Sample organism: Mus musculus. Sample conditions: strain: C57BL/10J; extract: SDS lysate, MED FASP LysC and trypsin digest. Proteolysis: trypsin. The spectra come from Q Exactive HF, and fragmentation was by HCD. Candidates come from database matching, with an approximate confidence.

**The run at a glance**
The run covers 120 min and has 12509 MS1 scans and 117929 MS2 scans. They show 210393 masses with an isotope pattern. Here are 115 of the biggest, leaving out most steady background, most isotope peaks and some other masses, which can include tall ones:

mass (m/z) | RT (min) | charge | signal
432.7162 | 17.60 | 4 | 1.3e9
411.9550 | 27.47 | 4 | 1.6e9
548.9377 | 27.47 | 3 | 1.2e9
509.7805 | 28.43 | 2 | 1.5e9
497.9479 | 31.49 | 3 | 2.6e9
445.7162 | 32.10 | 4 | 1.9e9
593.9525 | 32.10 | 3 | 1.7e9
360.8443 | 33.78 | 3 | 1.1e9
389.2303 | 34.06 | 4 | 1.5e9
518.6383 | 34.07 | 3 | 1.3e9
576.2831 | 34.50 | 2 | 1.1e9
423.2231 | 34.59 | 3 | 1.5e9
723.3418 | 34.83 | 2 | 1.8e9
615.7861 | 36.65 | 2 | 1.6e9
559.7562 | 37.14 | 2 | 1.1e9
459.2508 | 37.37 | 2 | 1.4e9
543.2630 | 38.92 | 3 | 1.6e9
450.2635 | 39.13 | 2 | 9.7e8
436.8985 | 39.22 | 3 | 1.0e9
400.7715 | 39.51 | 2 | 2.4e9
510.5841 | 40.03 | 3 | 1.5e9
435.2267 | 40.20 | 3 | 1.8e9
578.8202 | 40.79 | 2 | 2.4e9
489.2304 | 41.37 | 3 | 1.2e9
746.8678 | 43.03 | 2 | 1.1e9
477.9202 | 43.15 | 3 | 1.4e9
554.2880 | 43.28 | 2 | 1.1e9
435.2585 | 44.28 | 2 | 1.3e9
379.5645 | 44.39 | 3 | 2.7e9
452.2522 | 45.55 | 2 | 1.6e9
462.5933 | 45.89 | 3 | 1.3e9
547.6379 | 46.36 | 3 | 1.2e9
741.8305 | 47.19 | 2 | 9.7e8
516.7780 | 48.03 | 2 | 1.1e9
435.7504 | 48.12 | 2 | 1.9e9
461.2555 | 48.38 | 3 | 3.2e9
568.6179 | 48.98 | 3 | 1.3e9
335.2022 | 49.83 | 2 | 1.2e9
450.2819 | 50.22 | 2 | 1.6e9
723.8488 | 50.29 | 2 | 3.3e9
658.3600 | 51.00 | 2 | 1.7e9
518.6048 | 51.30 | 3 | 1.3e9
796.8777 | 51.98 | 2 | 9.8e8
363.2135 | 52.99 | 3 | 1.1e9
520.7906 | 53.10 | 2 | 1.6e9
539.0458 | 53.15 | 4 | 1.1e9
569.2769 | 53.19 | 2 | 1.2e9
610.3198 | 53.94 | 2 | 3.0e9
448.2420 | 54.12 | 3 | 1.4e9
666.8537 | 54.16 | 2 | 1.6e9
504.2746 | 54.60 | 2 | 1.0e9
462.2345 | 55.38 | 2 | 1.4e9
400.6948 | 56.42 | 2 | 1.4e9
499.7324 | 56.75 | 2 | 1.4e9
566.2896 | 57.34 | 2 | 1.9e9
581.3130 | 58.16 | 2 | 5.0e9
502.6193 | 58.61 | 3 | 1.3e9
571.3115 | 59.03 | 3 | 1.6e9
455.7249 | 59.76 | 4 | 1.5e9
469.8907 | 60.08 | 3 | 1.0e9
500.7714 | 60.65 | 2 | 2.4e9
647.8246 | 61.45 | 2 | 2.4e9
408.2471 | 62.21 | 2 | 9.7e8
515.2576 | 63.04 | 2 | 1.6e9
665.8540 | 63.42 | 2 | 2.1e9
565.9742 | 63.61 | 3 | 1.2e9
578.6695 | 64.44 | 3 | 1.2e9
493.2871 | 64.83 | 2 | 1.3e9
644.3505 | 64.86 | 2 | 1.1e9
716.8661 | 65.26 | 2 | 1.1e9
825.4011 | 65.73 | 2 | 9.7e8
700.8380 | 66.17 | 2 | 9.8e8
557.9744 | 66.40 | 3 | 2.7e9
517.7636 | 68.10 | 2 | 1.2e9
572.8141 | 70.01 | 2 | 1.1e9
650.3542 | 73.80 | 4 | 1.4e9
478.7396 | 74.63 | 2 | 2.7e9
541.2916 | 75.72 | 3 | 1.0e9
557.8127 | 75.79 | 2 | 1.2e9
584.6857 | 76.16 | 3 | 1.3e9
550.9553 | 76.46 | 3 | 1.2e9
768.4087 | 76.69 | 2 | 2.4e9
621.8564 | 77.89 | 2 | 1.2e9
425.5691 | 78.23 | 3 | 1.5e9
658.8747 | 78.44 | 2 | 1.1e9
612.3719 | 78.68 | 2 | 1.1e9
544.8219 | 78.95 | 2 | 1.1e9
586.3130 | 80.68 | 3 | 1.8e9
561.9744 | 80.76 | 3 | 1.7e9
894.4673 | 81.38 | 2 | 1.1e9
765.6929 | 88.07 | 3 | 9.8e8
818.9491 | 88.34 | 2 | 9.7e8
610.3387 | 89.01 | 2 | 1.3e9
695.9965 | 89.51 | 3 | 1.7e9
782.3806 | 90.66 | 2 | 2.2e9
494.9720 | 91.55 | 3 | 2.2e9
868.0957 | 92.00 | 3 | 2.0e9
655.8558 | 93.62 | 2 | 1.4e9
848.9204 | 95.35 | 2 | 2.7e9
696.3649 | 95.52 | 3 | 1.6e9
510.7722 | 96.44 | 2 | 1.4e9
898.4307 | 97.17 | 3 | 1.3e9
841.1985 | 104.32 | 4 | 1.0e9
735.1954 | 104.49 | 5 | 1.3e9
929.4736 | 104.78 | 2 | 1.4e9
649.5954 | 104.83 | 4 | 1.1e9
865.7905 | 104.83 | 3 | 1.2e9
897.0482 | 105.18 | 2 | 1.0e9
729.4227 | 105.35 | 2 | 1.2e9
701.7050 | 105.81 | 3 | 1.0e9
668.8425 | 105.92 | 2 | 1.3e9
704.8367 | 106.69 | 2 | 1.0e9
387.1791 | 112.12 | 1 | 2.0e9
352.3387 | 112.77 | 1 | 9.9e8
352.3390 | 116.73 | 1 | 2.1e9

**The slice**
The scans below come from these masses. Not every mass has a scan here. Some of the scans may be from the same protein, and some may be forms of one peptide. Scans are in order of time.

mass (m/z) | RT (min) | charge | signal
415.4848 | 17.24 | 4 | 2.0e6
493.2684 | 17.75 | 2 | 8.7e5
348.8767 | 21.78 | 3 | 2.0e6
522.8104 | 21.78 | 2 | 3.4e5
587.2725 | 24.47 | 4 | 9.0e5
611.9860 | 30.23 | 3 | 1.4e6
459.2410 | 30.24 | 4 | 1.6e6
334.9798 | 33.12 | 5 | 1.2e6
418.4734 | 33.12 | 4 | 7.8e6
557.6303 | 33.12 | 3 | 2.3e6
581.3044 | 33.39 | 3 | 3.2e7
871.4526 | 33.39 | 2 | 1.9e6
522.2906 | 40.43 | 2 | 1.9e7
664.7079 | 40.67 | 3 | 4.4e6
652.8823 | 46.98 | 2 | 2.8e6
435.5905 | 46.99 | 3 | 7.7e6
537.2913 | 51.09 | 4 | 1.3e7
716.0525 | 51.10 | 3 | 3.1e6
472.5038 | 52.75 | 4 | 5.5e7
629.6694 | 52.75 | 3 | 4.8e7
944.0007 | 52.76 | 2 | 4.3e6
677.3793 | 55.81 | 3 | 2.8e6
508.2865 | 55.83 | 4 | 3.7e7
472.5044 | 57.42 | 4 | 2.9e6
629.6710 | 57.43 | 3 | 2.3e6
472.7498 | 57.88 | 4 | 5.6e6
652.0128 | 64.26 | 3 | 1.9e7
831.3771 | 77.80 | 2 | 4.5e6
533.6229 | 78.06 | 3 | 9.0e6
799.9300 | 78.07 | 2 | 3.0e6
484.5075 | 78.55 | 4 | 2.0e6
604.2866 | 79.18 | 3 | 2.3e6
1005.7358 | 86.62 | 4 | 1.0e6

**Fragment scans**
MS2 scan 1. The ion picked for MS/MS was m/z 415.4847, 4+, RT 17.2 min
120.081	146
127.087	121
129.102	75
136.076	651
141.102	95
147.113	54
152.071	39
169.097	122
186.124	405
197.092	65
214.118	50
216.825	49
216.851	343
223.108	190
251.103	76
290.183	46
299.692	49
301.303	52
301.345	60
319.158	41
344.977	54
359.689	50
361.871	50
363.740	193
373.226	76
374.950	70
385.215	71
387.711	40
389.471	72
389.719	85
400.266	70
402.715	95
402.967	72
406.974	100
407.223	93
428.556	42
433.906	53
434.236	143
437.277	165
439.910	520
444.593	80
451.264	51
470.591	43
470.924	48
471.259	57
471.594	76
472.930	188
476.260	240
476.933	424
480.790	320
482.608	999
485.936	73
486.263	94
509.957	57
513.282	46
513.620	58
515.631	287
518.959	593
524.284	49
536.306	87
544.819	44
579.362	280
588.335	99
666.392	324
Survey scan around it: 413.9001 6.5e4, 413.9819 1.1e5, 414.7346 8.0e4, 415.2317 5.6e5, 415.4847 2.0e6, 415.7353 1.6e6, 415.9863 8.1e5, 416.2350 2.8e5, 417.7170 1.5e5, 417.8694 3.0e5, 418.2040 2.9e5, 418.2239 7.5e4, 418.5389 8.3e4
Peaks accounted for: 147.113: y1+ +K | 400.266: y3+ +PR | 363.740: y6++ +AVR | 437.277: y7++ +F | 480.790: y8++ +S | 544.819: y9++ +Q | 588.335: y10++ +S | 666.392: y11++ +R | 444.593: y11+++ | 482.608: y12+++ +N | 515.631: y13+++ +V | 214.118: b2+ +NV | 129.102: y1-H2O+ | 536.306: y9-NH3++ | 197.092: b2-NH3+ | 186.124: a2+ | 120.081: F immonium
Top hit: NVNRSQSFAVRPRK [99%]
From: Caskin-1 (Caskin1, Q6P9K8)

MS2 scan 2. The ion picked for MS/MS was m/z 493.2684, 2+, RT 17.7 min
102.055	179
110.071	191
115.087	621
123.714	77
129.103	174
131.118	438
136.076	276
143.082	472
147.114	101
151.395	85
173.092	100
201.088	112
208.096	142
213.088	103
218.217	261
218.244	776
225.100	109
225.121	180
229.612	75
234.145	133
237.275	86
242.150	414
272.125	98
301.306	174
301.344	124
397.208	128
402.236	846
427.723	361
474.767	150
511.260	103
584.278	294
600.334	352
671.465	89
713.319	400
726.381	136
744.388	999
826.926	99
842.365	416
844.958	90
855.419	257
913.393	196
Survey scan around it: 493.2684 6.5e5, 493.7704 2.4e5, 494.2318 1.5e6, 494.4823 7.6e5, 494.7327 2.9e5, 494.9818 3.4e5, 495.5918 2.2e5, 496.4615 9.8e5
Peaks accounted for: 147.114: y1+ +K | 234.145: y2+ +S | 402.236: y4+ +PA | 600.334: y6+ +PT | 744.388: y8+ +GS | 242.150: b2+ +IQ | 129.103: y1-H2O+ | 726.381: y8-H2O+ | 855.419: y9-NH3+ | 427.723: y9-H2O++ | 225.121: b2-NH3+
Top hit: IQGSPTPASK [90%]
From: Caskin-1 (Caskin1, Q6P9K8)

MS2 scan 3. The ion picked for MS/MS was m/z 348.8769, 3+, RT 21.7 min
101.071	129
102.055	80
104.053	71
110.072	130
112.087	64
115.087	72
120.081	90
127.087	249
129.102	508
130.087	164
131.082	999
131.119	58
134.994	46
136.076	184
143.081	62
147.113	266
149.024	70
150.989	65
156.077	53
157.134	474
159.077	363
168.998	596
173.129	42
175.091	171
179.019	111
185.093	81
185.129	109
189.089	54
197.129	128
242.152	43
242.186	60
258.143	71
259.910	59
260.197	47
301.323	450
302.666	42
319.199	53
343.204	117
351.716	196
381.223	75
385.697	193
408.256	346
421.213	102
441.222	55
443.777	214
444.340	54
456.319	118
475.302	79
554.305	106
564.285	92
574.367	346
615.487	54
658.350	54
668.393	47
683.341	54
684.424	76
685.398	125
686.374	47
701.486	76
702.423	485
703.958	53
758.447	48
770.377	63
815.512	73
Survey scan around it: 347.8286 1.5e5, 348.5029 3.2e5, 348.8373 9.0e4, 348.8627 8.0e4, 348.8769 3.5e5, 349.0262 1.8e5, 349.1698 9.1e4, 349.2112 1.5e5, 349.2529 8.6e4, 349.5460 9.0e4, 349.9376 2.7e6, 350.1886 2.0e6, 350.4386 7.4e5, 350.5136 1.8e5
Peaks accounted for: 147.113: y1+ +K | 319.199: y3+ +AT | 475.302: y4+ +R | 574.367: y5+ +V | 702.423: y6+ +Q | 351.716: y6++ | 815.512: y7+ +L | 408.256: y7++ | 443.777: y8++ +A | 159.077: b2+ +SA | 343.204: b4+ +AL | 129.102: y1-H2O+ | 130.087: y1-NH3+ | 684.424: y6-H2O+ | 685.398: y6-NH3+ | 131.082: a2+ | 115.087: int AA-CO | 143.081: int AA | 157.134: int AL-CO | 185.129: int AL | 242.152: int LQ | 101.071: Q immonium | 112.087: R-NH3 immonium
Top hit: SAALQVRATK [99%]
From: Caskin-1 (Caskin1, Q6P9K8)

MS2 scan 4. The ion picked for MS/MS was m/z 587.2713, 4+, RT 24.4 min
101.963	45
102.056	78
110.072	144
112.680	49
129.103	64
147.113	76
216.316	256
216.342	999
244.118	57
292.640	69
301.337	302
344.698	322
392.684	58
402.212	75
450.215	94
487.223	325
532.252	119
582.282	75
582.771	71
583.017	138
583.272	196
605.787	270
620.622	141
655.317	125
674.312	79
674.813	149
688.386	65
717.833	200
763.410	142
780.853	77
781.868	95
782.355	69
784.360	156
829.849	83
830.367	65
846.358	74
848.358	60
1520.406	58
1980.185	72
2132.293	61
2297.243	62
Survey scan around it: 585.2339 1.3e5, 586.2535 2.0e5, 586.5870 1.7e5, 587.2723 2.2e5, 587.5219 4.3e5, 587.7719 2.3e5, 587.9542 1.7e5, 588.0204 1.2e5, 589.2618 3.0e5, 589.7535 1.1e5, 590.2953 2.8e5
Peaks accounted for: 688.386: y6+ | 344.698: y6++ | 402.212: y7++ +D | 532.252: y9++ +ME | 605.787: y10++ +F | 674.312: y11++ +H | 717.833: y12++ +S | 781.868: y13++ +Q | 620.622: y16+++ +PAE | 487.223: b5+ | 244.118: b5++ | 655.317: b7+ +PA | 784.360: b8+ +E | 392.684: b8++ | 829.849: b15++ | 582.771: parent-H2O++++ | 583.017: parent-NH3++++ | 102.056: E immonium | 110.072: H immonium | 583.272: parent-NH3++++ M+1
Top hit: RGSGEPAEQSHFMEDGTARQR [99%]
From: Caskin-1 (Caskin1, Q6P9K8)

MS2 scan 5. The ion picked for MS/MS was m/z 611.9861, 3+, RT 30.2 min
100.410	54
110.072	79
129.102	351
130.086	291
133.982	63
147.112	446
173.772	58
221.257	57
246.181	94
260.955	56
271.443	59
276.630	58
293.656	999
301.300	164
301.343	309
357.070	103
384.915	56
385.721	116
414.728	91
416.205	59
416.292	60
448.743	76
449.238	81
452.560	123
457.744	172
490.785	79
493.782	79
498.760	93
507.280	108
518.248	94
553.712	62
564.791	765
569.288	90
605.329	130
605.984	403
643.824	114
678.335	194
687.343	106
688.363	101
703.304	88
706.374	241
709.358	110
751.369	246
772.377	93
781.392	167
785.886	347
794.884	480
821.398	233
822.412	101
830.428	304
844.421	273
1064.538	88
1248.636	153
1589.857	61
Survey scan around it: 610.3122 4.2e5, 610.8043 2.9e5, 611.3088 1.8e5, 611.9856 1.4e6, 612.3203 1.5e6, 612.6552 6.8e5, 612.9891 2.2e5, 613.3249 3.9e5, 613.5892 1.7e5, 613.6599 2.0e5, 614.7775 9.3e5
Peaks accounted for: 147.112: y1+ +K | 246.181: y2+ +V | 605.329: y7+ | 706.374: y8+ +T | 821.398: y9+ +D | 1064.538: y12+ +GSV | 1248.636: y14+ +LA | 293.656: b5++ | 385.721: b7++ +LA | 457.744: b9++ +GS | 507.280: b10++ +V | 564.791: b11++ +D | 643.824: b13++ +TG | 687.343: b14++ +S | 751.369: b16++ +AG | 794.884: b17++ +S | 844.421: b18++ +V | 129.102: y1-H2O+ | 130.086: y1-NH3+ | 688.363: y8-H2O+ | 830.428: y18-H2O++ | 569.288: b5-NH3+ | 448.743: b9-H2O++ | 449.238: b9-NH3++ | 498.760: b10-NH3++ | 678.335: b14-H2O++ | 785.886: b17-H2O++ | 605.984: parent-H2O+++
Top hit: RRASDLAGSVDTGSAGSVK [99%]
From: Caskin-1 (Caskin1, Q6P9K8)

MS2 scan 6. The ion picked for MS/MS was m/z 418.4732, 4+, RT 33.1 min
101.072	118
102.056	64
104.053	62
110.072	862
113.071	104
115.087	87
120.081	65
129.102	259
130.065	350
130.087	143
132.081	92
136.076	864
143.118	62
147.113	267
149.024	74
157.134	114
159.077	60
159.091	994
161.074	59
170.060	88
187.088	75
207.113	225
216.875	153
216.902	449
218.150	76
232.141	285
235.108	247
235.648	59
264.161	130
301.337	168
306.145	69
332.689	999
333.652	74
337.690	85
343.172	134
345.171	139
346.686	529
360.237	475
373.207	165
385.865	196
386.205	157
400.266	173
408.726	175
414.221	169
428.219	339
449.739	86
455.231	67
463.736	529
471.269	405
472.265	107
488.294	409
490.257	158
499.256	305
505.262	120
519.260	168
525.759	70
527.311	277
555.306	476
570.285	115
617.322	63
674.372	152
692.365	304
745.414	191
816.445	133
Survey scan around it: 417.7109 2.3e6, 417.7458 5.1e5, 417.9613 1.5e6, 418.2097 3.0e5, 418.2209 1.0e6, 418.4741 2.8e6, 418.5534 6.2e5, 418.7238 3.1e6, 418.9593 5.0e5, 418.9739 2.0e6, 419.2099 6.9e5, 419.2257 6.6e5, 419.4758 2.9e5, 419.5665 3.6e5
Peaks accounted for: 147.113: y1+ +K | 360.237: y3+ +GR | 488.294: y4+ +Q | 674.372: y5+ +W | 337.690: y5++ | 745.414: y6+ +A | 373.207: y6++ | 816.445: y7+ +A | 408.726: y7++ | 490.257: y8++ +Y | 345.171: b3+ +GMR | 555.306: b5+ +PL | 692.365: b6+ +H | 346.686: b6++ | 428.219: b7++ +Y | 463.736: b8++ +A | 499.256: b9++ +A | 129.102: y1-H2O+ | 130.087: y1-NH3+ | 471.269: y4-NH3+ | 161.074: a2+ | 527.311: a5+ | 414.221: parent-NH3++++ | 207.113: int YA-CO | 235.108: int YA | 306.145: int YAA | 101.072: Q immonium | 104.053: M immonium | 110.072: H immonium | 136.076: Y immonium | 159.091: W immonium
Top hit: GMRPLHYAAWQGRK [99%]
From: Caskin-1 (Caskin1, Q6P9K8)

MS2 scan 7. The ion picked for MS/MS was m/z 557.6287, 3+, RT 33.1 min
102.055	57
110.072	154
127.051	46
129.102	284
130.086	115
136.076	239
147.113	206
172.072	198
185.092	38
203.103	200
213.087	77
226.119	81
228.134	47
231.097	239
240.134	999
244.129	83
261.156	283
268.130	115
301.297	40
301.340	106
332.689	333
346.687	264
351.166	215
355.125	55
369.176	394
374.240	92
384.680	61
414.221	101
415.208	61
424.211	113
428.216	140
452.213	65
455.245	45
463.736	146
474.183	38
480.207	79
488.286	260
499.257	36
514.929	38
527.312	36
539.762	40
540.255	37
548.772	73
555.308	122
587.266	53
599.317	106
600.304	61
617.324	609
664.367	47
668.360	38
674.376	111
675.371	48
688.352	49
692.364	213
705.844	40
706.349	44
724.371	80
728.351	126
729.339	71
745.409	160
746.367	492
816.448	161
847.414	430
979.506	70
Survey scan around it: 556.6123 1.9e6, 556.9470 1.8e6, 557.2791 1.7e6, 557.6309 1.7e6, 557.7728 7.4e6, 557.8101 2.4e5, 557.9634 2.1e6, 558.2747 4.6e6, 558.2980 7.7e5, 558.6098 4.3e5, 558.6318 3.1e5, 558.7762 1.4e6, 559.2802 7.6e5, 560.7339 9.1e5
The same neutral mass as scan 6, at another charge and at about the same time. The peaks in common include scan 6's b7++, b8++, b9++, y1+, y4+, y5+, y6+ and y7+.
Peaks accounted for: 147.113: y1+ +K | 488.286: y4+ +QGR | 674.376: y5+ +W | 745.409: y6+ +A | 816.448: y7+ +A | 979.506: y8+ +Y | 555.308: b5+ | 692.364: b6+ +H | 346.687: b6++ | 428.216: b7++ +Y | 463.736: b8++ +A | 499.257: b9++ +A | 129.102: y1-H2O+ | 130.086: y1-NH3+ | 424.211: b4-H2O+ | 527.312: a5+ | 664.367: a6+ | 110.072: H immonium | 136.076: Y immonium
Top hit: GMRPLHYAAWQGRK [99%]
From: Caskin-1 (Caskin1, Q6P9K8)

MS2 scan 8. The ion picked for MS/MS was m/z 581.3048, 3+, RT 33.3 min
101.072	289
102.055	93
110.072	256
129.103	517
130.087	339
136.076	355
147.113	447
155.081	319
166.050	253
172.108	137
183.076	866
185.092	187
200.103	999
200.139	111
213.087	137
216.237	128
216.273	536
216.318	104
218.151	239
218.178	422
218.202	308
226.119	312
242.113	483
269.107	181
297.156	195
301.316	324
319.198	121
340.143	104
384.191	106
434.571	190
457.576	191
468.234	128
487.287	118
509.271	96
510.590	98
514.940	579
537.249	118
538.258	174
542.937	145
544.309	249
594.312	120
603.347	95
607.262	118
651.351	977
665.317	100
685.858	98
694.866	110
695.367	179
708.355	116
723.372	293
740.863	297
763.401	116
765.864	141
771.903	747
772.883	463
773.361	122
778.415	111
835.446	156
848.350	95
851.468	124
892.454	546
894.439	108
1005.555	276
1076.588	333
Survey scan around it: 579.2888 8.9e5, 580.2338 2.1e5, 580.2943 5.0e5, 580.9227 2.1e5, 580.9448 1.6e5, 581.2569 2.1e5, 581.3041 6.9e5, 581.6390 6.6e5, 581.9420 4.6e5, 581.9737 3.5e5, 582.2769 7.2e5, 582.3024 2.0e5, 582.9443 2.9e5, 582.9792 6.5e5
Peaks accounted for: 147.113: y1+ +K | 218.151: y2+ +A | 319.198: y3+ +T | 487.287: y5+ +PA | 544.309: y6+ +G | 778.415: y8+ +PH | 835.446: y9+ +G | 892.454: y10+ +G | 1005.555: y11+ +L | 1076.588: y12+ +A | 651.351: y14++ +PQ | 694.866: y15++ +S | 723.372: y16++ +G | 771.903: y17++ +P | 514.940: y17+++ | 200.103: b2+ +AQ | 297.156: b3+ +P | 538.258: b6+ +GSP | 129.103: y1-H2O+ | 130.087: y1-NH3+ | 200.139: y2-H2O+ | 594.312: y13-NH3++ | 685.858: y15-H2O++ | 763.401: y17-NH3++ | 183.076: b2-NH3+ | 172.108: a2+ | 155.081: int PG | 185.092: int SP | 226.119: int QP | 242.113: int PGS | 101.072: Q immonium | 110.072: H immonium | 695.367: y15++ M+1
Top hit: AQPGSPQALGGPHGPATAK [99%]
From: Caskin-1 (Caskin1, Q6P9K8)

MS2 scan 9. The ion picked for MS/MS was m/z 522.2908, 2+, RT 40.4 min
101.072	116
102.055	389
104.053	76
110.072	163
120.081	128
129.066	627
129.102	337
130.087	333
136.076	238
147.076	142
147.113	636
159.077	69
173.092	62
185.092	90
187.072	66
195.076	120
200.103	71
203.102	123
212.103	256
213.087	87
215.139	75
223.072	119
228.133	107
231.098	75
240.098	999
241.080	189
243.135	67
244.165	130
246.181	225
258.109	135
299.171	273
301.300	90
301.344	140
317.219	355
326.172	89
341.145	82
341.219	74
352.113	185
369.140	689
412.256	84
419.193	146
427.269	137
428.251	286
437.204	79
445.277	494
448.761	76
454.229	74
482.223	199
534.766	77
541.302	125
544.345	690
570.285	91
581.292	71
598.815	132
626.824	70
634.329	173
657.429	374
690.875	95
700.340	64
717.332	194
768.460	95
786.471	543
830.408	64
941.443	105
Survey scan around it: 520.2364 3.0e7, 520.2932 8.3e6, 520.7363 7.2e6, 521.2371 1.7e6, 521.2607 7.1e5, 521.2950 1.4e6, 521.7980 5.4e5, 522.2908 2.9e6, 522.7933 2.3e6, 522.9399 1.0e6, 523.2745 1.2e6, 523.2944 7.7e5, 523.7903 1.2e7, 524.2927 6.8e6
Peaks accounted for: 147.113: y1+ +K | 246.181: y2+ +V | 317.219: y3+ +A | 445.277: y4+ +Q | 544.345: y5+ +V | 657.429: y6+ +L | 786.471: y7+ +E | 258.109: b2+ +EQ | 129.102: y1-H2O+ | 130.087: y1-NH3+ | 427.269: y4-H2O+ | 428.251: y4-NH3+ | 768.460: y7-H2O+ | 448.761: y8-H2O++ | 240.098: b2-H2O+ | 241.080: b2-NH3+ | 369.140: b3-H2O+ | 482.223: b4-H2O+ | 581.292: b5-H2O+ | 102.055: a1+ | 200.103: int QA | 215.139: int EL-CO | 228.133: int VQ | 243.135: int EL | 299.171: int VQA | 341.219: int LVQ | 412.256: int LVQA | 101.072: Q immonium
Top hit: EQELVQAVK [99%]
From: Caskin-1 (Caskin1, Q6P9K8)

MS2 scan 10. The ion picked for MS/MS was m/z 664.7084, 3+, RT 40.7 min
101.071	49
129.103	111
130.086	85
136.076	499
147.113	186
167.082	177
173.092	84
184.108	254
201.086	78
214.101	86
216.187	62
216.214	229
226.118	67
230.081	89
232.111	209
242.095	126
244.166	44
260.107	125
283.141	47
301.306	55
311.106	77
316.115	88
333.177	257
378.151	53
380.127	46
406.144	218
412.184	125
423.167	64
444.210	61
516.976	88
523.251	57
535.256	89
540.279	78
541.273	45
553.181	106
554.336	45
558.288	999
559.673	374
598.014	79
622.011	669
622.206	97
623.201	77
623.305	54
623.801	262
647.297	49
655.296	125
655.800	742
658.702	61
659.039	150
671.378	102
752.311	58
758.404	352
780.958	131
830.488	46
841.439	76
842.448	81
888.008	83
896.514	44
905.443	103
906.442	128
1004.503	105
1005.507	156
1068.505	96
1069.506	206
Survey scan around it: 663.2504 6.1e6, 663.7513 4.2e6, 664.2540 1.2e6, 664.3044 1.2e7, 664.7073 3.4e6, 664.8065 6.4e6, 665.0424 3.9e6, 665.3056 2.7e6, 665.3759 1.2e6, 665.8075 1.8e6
Peaks accounted for: 147.113: y1+ +K | 554.336: y5+ | 559.673: y15+++ | 896.514: y16++ +D | 598.014: y16+++ | 201.086: b2+ +AE | 316.115: b3+ +D | 129.103: y1-H2O+ | 130.086: y1-NH3+ | 780.958: y14-NH3++ | 830.488: y15-NH3++ | 888.008: y16-NH3++ | 173.092: a2+ | 658.702: parent-H2O+++ | 659.039: parent-NH3+++ | 101.071: Q immonium
Top hit: AEDVGTAQRLLQRPRPGK [50%]; other [50%]
From: Caskin-1 (Caskin1, Q6P9K8), if the peptide is right

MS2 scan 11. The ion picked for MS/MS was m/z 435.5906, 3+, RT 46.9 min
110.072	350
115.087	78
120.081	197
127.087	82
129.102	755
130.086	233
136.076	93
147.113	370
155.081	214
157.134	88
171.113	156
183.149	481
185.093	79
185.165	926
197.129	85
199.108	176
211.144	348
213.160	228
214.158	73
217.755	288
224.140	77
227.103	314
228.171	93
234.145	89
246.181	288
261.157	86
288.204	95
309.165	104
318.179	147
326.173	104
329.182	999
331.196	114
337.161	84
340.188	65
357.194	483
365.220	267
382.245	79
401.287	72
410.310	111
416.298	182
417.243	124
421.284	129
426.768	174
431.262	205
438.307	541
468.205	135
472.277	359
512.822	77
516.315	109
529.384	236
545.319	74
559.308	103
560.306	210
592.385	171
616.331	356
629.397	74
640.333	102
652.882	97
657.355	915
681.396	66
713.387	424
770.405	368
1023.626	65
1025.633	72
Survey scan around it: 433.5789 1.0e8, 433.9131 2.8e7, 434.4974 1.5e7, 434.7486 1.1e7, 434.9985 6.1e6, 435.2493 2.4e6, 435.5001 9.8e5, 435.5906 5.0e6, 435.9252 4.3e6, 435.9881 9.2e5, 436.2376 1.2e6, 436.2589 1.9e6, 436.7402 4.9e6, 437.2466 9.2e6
Peaks accounted for: 147.113: y1+ +K | 246.181: y2+ +V | 472.277: y4+ +PE | 559.308: y5+ +S | 616.331: y6+ +G | 713.387: y7+ +P | 357.194: y7++ | 770.405: y8+ +G | 228.171: b2+ +KV | 438.307: b4+ +PL | 592.385: b6+ +PG | 129.102: y1-H2O+ | 130.086: y1-NH3+ | 211.144: b2-NH3+ | 421.284: b4-NH3+ | 365.220: b8-NH3++ | 410.310: a4+ | 652.882: parent++ | 326.173: int PEV
Top hit: KVPLPGPGSPEVK [99%]
From: Caskin-1 (Caskin1, Q6P9K8)

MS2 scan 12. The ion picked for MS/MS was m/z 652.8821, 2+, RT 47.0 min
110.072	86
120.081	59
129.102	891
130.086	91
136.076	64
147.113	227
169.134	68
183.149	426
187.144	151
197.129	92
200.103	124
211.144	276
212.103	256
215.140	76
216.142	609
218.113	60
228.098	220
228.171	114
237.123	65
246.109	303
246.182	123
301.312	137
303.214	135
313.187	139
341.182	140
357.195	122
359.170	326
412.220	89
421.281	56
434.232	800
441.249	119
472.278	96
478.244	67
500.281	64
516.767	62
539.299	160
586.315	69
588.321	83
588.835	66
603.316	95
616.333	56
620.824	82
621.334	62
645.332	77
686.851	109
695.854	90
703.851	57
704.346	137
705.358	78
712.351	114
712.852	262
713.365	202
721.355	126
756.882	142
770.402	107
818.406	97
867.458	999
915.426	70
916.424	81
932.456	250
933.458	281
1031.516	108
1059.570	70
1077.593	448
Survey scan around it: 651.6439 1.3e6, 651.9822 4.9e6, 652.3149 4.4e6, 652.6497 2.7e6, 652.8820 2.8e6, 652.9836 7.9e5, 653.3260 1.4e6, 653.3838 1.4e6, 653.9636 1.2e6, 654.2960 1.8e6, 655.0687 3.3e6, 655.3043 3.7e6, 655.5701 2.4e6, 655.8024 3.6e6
The same neutral mass as scan 11, in a different charge state and at about the same time. The peaks in common include scan 11's b2+, y1+, y2+, y4+, y6+, y7++ and y8+.
Peaks accounted for: 147.113: y1+ +K | 246.182: y2+ +V | 472.278: y4+ +PE | 616.333: y6+ +GS | 357.195: y7++ +P | 770.402: y8+ +G | 867.458: y9+ +P | 434.232: y9++ | 1077.593: y11+ +PL | 539.299: y11++ | 588.835: y12++ +V | 228.171: b2+ +KV | 129.102: y1-H2O+ | 130.086: y1-NH3+ | 211.144: b2-NH3+ | 421.281: b4-NH3+ | 212.103: int GPG
Top hit: KVPLPGPGSPEVK [99%]
From: Caskin-1 (Caskin1, Q6P9K8)

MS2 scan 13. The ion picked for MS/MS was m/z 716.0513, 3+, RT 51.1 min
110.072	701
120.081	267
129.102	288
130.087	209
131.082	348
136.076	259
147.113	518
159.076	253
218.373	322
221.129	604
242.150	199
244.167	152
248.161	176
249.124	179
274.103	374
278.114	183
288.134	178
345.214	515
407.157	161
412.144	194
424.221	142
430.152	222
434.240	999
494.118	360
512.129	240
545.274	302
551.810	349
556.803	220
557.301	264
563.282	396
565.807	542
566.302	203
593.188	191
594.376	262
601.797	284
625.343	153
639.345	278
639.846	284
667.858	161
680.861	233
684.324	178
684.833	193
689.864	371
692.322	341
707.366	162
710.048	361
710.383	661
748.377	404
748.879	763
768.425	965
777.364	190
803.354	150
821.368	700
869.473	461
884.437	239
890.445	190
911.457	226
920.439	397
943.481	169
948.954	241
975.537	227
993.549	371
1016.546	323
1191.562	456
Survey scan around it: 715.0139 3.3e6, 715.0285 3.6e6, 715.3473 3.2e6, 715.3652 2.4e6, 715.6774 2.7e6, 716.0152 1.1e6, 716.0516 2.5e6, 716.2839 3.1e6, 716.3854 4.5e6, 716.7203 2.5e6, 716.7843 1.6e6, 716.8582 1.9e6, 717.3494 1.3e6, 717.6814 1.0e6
Peaks accounted for: 147.113: y1+ +K | 248.161: y2+ +T | 345.214: y3+ +P | 768.425: y7+ | 869.473: y8+ +T | 1016.546: y9+ +F | 594.376: b5+ | 993.549: b10+ | 565.807: b11++ +H | 639.345: b12++ +F | 689.864: b13++ +T | 129.102: y1-H2O+ | 130.087: y1-NH3+ | 975.537: b10-H2O+ | 556.803: b11-H2O++ | 680.861: b13-H2O++ | 710.048: parent-H2O+++ | 710.383: parent-NH3+++ | 424.221: int TPPQ | 110.072: H immonium | 120.081: F immonium | 557.301: b11-H2O++ M+1 | 639.846: b12++ M+1
Top hit: PRQVLPSGASHFTPPQTPTK [90%]
From: Caskin-1 (Caskin1, Q6P9K8)

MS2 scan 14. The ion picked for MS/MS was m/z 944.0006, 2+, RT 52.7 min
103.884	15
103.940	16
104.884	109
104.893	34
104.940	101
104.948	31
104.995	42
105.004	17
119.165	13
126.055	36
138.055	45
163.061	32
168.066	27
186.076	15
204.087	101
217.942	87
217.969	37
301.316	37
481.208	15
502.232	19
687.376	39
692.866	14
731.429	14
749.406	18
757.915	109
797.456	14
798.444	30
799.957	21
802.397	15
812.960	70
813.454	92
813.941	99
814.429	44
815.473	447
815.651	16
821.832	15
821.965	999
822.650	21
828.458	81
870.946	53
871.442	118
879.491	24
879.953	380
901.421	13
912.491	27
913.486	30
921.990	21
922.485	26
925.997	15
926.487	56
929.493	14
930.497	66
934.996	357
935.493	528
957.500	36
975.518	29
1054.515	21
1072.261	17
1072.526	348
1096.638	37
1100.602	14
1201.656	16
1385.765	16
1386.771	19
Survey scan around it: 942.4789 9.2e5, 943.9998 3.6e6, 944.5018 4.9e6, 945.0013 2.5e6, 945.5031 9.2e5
Peaks accounted for: 815.473: y7+ | 930.497: y8+ +D | 1100.602: y10+ +GL | 1201.656: y11+ +T | 1385.765: y13+ +LA | 821.965: y15++ +TR | 879.491: y16++ +D | 502.232: b4+ | 957.500: b9+ | 1072.526: b10+ +D | 692.866: b13++ +GVR | 749.406: b14++ +I | 870.946: b16++ +EN | 797.456: y7-H2O+ | 798.444: y7-NH3+ | 912.491: y8-H2O+ | 913.486: y8-NH3+ | 812.960: y15-H2O++ | 813.454: y15-NH3++ | 1054.515: b10-H2O+ | 934.996: parent-H2O++ | 935.493: parent-NH3++ | 1386.771: y13+ M+1
Top hit: EDTRLATGLDGVRIENK [99%]
From: Opioid binding protein/cell adhesion molecule-like (Opcml, G5E8G3)

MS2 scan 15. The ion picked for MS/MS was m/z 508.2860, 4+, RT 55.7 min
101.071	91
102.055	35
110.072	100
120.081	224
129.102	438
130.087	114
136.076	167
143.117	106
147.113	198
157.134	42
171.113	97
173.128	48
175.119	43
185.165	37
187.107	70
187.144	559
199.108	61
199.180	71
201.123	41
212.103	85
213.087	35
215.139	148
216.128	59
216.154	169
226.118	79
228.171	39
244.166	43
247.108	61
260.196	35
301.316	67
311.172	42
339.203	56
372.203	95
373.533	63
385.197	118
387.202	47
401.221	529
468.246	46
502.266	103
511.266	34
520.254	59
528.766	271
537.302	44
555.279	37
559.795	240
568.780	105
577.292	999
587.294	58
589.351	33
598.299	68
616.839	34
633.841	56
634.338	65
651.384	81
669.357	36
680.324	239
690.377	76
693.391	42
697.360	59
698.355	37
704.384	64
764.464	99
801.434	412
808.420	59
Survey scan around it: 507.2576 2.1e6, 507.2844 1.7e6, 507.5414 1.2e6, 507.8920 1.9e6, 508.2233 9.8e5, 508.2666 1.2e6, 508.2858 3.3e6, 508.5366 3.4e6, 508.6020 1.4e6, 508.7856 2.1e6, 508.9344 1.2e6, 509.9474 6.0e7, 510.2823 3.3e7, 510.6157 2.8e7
Peaks accounted for: 175.119: y1+ +R | 587.294: y5+ | 372.203: y6++ +R | 528.766: y9++ +PTD | 577.292: y10++ +P | 385.197: y10+++ | 633.841: y11++ +L | 690.377: y12++ +L | 228.171: b2+ +VK | 651.384: b6+ | 764.464: b7+ +L | 520.254: y9-NH3++ | 568.780: y10-NH3++ | 339.203: int PQL | 537.302: int PTPQL | 101.071: Q immonium | 634.338: y11++ M+1
Top hit: VKPTPQLLPPTDRPMSPR [90%]
From: Caskin-1 (Caskin1, Q6P9K8)
Looks chimeric with: QYLPNVKPDSSFK (3+), giving 147.113: y1+ | 468.246: y4+ | 502.266: b4+ | 680.324: y6+ | 808.420: y7+

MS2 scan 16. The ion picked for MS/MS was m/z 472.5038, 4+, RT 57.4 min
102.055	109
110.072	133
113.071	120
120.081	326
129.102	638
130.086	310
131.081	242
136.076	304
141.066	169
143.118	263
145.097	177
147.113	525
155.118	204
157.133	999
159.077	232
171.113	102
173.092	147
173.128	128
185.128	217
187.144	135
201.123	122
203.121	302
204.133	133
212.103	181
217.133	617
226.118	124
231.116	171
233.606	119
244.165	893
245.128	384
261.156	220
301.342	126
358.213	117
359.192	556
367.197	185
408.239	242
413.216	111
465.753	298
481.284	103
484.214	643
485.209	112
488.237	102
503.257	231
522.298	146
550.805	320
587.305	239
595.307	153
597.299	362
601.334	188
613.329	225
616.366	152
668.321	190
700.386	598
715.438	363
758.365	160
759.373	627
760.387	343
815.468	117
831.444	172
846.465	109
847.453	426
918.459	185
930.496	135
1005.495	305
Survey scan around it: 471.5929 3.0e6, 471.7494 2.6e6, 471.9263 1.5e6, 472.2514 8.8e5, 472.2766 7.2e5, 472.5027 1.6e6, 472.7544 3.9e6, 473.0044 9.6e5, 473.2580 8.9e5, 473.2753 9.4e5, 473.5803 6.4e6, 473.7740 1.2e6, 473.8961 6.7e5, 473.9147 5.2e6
Peaks accounted for: 147.113: y1+ +K | 261.156: y2+ +N | 131.081: y2++ | 815.468: y7+ | 408.239: y7++ | 930.496: y8+ +D | 465.753: y8++ | 522.298: y9++ +L | 550.805: y10++ +G | 601.334: y11++ +T | 129.102: y1-H2O+ | 130.086: y1-NH3+ | 484.214: b4-H2O+ | 597.299: b5-H2O+ | 102.055: a1+
Top hit: EDTRLATGLDGVRIENK [90%]
From: Opioid binding protein/cell adhesion molecule-like (Opcml, G5E8G3)

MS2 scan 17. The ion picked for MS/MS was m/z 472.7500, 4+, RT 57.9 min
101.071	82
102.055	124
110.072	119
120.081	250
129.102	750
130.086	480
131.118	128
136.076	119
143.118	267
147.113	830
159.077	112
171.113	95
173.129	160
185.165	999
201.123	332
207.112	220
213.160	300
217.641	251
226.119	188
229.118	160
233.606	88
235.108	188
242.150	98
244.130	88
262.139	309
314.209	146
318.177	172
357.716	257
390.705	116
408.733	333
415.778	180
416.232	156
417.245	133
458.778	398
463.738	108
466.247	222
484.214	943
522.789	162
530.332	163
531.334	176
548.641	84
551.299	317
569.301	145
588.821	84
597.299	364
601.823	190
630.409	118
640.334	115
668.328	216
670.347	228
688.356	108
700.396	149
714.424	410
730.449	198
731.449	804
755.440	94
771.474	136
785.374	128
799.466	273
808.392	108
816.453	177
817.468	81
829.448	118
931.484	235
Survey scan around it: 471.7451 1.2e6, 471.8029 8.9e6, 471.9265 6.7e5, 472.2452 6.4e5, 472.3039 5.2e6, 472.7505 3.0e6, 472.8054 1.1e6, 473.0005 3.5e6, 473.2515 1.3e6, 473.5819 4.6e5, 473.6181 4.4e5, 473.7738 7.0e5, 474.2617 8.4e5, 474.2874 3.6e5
Peaks accounted for: 147.113: y1+ +K | 262.139: y2+ +N[Deamidated] | 816.453: y7+ | 408.733: y7++ | 931.484: y8+ +D | 466.247: y8++ | 522.789: y9++ +L | 551.299: y10++ +G | 601.823: y11++ +T | 548.641: y15+++ | 129.102: y1-H2O+ | 130.086: y1-NH3+ | 244.130: y2-H2O+ | 484.214: b4-H2O+ | 597.299: b5-H2O+ | 102.055: a1+
Top hit: EDTRLATGLDGVRIEN[Deamidated]K [40%]; other [60%]
From: Opioid binding protein/cell adhesion molecule-like (Opcml, G5E8G3), if the peptide is right

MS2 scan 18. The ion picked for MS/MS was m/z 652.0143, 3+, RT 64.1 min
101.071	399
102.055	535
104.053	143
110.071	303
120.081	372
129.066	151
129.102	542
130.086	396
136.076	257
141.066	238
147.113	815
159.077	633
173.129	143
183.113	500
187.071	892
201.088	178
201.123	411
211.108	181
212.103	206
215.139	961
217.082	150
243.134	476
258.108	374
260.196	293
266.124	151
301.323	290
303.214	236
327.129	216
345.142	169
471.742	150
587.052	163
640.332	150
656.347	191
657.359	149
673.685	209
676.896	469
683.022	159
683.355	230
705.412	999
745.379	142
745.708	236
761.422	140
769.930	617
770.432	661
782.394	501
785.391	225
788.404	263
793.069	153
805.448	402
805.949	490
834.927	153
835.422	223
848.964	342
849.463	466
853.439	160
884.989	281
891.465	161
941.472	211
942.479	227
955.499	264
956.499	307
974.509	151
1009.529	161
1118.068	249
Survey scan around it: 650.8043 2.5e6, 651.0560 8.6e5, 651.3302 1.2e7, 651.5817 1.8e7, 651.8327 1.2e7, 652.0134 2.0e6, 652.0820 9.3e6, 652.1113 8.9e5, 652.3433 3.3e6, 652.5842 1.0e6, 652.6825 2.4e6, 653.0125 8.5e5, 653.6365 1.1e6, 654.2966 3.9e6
Peaks accounted for: 147.113: y1+ +K | 260.196: y2+ +L | 676.896: y13++ | 705.412: y14++ +G | 769.930: y15++ +E | 805.448: y16++ +A | 848.964: y17++ +S | 187.071: b2+ +GE | 258.108: b3+ +A | 345.142: b4+ +S | 129.102: y1-H2O+ | 130.086: y1-NH3+ | 761.422: y15-NH3++ | 327.129: b4-H2O+ | 159.077: a2+ | 102.055: E immonium | 770.432: y15++ M+1 | 805.949: y16++ M+1 | 849.463: y17++ M+1
Top hit: GEASAEGPPLARVEASATLK [90%]
From: Caskin-1 (Caskin1, Q6P9K8)

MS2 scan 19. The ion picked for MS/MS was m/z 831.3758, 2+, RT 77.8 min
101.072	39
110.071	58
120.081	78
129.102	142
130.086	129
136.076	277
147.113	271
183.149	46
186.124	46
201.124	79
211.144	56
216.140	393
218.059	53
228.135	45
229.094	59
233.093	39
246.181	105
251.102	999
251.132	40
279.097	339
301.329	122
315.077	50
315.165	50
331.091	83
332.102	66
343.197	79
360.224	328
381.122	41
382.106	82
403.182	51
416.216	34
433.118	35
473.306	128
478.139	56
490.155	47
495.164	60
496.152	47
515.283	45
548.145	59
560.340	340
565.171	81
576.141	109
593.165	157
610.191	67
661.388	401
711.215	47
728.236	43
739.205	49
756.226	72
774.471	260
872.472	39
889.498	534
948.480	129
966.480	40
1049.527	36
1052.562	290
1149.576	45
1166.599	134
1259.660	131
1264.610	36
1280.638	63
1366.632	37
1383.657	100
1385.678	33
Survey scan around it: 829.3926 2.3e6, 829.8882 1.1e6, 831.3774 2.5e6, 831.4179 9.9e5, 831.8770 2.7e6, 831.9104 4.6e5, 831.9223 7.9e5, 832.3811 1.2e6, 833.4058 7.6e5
Peaks accounted for: 147.113: y1+ +K | 246.181: y2+ +V | 360.224: y3+ +N | 473.306: y4+ +L | 560.340: y5+ +S | 661.388: y6+ +T | 774.471: y7+ +L | 889.498: y8+ +D | 1052.562: y9+ +Y | 1166.599: y10+ +N | 1280.638: y11+ +N | 1383.657: y12+ +C | 279.097: b2+ +DY | 382.106: b3+ +C | 496.152: b4+ +N | 610.191: b5+ +N | 129.102: y1-H2O+ | 130.086: y1-NH3+ | 343.197: y3-NH3+ | 872.472: y8-NH3+ | 1149.576: y10-NH3+ | 1366.632: y12-NH3+ | 478.139: b4-H2O+ | 593.165: b5-NH3+ | 756.226: b6-NH3+ | 251.102: a2+ | 201.124: int SL | 218.059: int CN | 228.135: int LN | 229.094: int NN | 315.165: int SLN | 332.102: int CNN | 381.122: int YCN | 416.216: int TSLN | 495.164: int YCNN | 136.076: Y immonium
Top hit: DYCNNYDLTSLNVK [99%]
From: Caskin-1 (Caskin1, Q6P9K8)

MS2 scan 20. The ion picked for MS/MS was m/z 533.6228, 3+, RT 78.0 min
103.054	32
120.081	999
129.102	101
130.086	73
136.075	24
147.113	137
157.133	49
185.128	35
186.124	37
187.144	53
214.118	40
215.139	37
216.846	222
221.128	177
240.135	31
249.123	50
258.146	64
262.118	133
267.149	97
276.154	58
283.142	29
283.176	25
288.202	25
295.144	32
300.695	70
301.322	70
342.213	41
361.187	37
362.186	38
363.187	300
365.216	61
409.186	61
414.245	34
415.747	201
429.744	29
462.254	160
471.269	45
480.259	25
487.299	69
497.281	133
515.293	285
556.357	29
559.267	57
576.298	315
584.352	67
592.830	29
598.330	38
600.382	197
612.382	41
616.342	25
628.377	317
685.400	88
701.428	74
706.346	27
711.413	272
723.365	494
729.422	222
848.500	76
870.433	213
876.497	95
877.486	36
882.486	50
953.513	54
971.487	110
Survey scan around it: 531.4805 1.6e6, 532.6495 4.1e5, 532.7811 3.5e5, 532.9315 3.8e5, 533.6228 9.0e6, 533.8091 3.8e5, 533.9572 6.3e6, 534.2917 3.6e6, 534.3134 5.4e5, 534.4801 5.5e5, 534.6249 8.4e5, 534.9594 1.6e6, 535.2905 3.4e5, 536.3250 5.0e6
Peaks accounted for: 147.113: y1+ +K | 276.154: y2+ +E | 363.187: y3+ +S | 462.254: y4+ +V | 576.298: y5+ +N | 723.365: y6+ +F | 362.186: y6++ | 870.433: y7+ +F | 971.487: y8+ +T | 414.245: b4+ | 515.293: b5+ +T | 628.377: b6+ +L | 729.422: b7+ +T | 365.216: b7++ | 876.497: b8+ +F | 129.102: y1-H2O+ | 130.086: y1-NH3+ | 258.146: y2-H2O+ | 559.267: y5-NH3+ | 706.346: y6-NH3+ | 497.281: b5-H2O+ | 711.413: b7-H2O+ | 429.744: b8-H2O++ | 487.299: a5+ | 600.382: a6+ | 701.428: a7+ | 848.500: a8+ | 186.124: int NV-CO | 187.144: int TL-CO | 214.118: int NV | 215.139: int TL | 221.128: int TF-CO | 249.123: int TF | 262.118: int FN | 267.149: int FF-CO | 295.144: int FF | 361.187: int FNV | 409.186: int FFN | 120.081: F immonium
Top hit: GRISTLTFFNVSEK [99%]
From: Opioid binding protein/cell adhesion molecule-like (Opcml, G5E8G3)

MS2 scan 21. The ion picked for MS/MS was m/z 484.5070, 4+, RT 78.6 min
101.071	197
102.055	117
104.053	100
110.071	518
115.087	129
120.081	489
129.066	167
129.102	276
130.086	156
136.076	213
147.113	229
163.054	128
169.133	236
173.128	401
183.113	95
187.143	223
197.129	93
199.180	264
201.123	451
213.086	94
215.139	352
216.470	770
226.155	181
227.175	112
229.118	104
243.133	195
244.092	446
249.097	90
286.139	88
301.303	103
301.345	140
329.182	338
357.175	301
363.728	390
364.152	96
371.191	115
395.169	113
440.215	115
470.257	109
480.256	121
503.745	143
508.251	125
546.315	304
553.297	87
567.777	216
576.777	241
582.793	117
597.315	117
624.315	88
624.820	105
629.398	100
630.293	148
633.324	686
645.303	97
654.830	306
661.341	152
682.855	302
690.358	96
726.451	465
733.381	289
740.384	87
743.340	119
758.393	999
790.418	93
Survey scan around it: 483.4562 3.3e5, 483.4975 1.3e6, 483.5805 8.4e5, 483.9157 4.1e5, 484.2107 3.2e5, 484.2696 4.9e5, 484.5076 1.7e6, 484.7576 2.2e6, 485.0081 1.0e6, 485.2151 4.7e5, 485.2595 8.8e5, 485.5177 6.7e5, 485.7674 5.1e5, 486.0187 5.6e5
Peaks accounted for: 147.113: y1+ +K | 546.315: y4+ +GRW | 661.341: y5+ +D | 758.393: y6+ +P | 576.777: y9++ +EQH | 633.324: y10++ +L | 682.855: y11++ +V | 733.381: y12++ +T | 129.066: b2+ +AG | 244.092: b3+ +D | 357.175: b4+ +I | 470.257: b5+ +I | 129.102: y1-H2O+ | 130.086: y1-NH3+ | 740.384: y6-H2O+ | 371.191: y6-NH3++ | 503.745: y8-NH3++ | 567.777: y9-H2O++ | 624.315: y10-H2O++ | 553.297: b6-H2O+ | 101.071: a2+ | 329.182: a4+ | 480.256: parent-NH3++++ | 173.128: int TV-CO | 183.113: int TV-H2O | 187.143: int IT-CO | 197.129: int IT-H2O | 199.180: int II-CO | 201.123: int TV | 213.086: int PD | 215.139: int IT | 227.175: int II | 229.118: int DI | 243.133: int LE | 286.139: int GDI | 395.169: int EQH | 508.251: int LEQH | 102.055: E immonium | 110.071: H immonium | 624.820: y10-H2O++ M+1
Top hit: AGDIITVLEQHPDGRWK [99%]
From: Caskin-1 (Caskin1, Q6P9K8)

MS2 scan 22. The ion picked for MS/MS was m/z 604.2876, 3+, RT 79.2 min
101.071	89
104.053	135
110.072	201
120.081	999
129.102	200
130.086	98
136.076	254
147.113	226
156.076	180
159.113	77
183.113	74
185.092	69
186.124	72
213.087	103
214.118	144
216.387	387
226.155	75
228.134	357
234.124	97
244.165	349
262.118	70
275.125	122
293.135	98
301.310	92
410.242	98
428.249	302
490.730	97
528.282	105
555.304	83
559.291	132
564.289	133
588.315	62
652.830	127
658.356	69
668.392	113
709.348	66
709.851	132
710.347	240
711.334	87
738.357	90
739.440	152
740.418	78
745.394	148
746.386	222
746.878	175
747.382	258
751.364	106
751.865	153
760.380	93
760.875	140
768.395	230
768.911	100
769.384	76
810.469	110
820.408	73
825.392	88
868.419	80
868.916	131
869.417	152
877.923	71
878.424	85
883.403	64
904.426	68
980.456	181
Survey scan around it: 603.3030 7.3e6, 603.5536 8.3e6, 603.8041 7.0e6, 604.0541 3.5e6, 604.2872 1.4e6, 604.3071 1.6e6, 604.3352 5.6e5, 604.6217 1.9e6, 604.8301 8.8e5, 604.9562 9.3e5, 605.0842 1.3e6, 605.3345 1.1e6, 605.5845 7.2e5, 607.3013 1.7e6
Peaks accounted for: 156.076: y1+ +H | 293.135: y2+ +H | 564.289: y5+ +SAL | 883.403: y8+ +DGF | 980.456: y9+ +P | 490.730: y9++ | 228.134: b2+ +IN | 588.315: b5+ +VNF | 275.125: y2-H2O+ | 101.071: Q immonium | 110.072: H immonium | 120.081: F immonium
Top hit: INVNFQDPDGFSALHH [90%]
From: Caskin-1 (Caskin1, Q6P9K8)

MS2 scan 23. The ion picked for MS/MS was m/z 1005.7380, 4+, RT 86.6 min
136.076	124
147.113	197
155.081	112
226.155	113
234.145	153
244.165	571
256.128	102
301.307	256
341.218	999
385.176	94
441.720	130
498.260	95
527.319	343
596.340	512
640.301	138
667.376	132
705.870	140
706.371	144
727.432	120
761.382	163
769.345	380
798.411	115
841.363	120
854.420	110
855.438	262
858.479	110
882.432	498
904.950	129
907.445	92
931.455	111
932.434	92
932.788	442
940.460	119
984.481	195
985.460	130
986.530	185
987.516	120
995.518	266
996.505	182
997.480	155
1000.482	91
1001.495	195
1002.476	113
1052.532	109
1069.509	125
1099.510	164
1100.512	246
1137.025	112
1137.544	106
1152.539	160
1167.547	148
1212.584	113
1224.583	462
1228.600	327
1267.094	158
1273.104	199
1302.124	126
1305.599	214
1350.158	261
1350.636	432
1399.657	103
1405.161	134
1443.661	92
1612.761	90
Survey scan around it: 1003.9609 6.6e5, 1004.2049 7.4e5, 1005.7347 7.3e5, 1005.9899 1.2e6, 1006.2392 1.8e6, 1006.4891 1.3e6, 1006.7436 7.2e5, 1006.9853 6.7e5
Peaks accounted for: 147.113: y1+ +K | 244.165: y2+ +P | 341.218: y3+ +P | 596.340: y6+ +PGT | 667.376: y7+ +A | 798.411: y8+ +M | 855.438: y9+ +G | 984.481: y10+ +E | 1099.510: y11+ +D | 1212.584: y12+ +L | 1152.539: y21++ | 1273.104: y24++ +PGS | 1350.158: y26++ +PG | 932.788: y27+++ +P | 640.301: b6+ | 769.345: b7+ +E | 385.176: b7++ | 882.432: b8+ +L | 441.720: b8++ | 995.518: b9+ +L | 498.260: b9++ | 1052.532: b10+ +G | 1167.547: b11+ +D | 1224.583: b12+ +G | 907.445: b19++ | 226.155: y2-H2O+ | 1612.761: b17-NH3+ | 155.081: int GP | 256.128: int PGT | 136.076: Y immonium
Top hit: HISSSQELLGDGPPGPGSPMSRSQEYLLDEGMAPGTPPK [99%]
From: Caskin-1 (Caskin1, Q6P9K8)

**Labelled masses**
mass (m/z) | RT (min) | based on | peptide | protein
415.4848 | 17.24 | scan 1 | NVNRSQSFAVRPRK | Caskin1
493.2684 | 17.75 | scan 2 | IQGSPTPASK | Caskin1
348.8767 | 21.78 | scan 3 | SAALQVRATK | Caskin1
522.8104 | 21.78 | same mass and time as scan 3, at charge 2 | SAALQVRATK | Caskin1
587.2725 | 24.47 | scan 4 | RGSGEPAEQSHFMEDGTARQR | Caskin1
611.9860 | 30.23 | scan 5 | RRASDLAGSVDTGSAGSVK | Caskin1
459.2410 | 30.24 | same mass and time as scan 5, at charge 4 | RRASDLAGSVDTGSAGSVK | Caskin1
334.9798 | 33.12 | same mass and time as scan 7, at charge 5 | GMRPLHYAAWQGRK | Caskin1
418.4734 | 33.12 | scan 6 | GMRPLHYAAWQGRK | Caskin1
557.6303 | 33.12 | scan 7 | GMRPLHYAAWQGRK | Caskin1
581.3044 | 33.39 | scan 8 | AQPGSPQALGGPHGPATAK | Caskin1
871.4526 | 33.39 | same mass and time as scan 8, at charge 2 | AQPGSPQALGGPHGPATAK | Caskin1
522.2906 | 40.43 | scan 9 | EQELVQAVK | Caskin1
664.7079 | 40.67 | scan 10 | AEDVGTAQRLLQRPRPGK (uncertain) | Caskin1, if the peptide is right
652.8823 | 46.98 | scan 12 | KVPLPGPGSPEVK | Caskin1
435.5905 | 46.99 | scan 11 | KVPLPGPGSPEVK | Caskin1
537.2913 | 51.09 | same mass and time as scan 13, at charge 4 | PRQVLPSGASHFTPPQTPTK | Caskin1
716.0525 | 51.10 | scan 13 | PRQVLPSGASHFTPPQTPTK | Caskin1
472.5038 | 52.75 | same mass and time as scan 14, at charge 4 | EDTRLATGLDGVRIENK | Opcml
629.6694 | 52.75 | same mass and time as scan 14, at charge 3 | EDTRLATGLDGVRIENK | Opcml
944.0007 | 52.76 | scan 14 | EDTRLATGLDGVRIENK | Opcml
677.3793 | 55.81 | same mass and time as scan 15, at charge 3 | VKPTPQLLPPTDRPMSPR | Caskin1
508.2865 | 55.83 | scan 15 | VKPTPQLLPPTDRPMSPR | Caskin1
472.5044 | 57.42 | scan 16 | EDTRLATGLDGVRIENK | Opcml
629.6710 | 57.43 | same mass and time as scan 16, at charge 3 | EDTRLATGLDGVRIENK | Opcml
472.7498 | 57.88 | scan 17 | EDTRLATGLDGVRIEN[Deamidated]K (only a guess) | Opcml, if the peptide is right
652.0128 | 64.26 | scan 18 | GEASAEGPPLARVEASATLK | Caskin1
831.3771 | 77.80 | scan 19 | DYCNNYDLTSLNVK | Caskin1
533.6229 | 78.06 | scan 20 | GRISTLTFFNVSEK | Opcml
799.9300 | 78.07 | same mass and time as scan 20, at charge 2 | GRISTLTFFNVSEK | Opcml
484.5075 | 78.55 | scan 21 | AGDIITVLEQHPDGRWK | Caskin1
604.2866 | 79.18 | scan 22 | INVNFQDPDGFSALHH | Caskin1
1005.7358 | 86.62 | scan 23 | HISSSQELLGDGPPGPGSPMSRSQEYLLDEGMAPGTPPK | Caskin1

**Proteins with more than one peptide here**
- Scans 1, 2, 3, 4, 5, 6, 7, 8, 9, 11, 12, 13, 15, 18, 19, 21, 22 and 23: 16 peptides of Caskin-1 (Caskin1, Q6P9K8). These scans cover residues 4-12, 40-55, 82-95, 281-321, 706-744, 767-823, 931-944, 986-1004, 1081-1101, 1108-1127 and 1241-1263 of its 1431 residues. Scan 10 may belong here too.
- Scans 14, 16 and 20: 2 peptides of Opioid binding protein/cell adhesion molecule-like (Opcml, G5E8G3). These scans cover residues 259-289 of its 345 residues. Scan 17 may belong here too.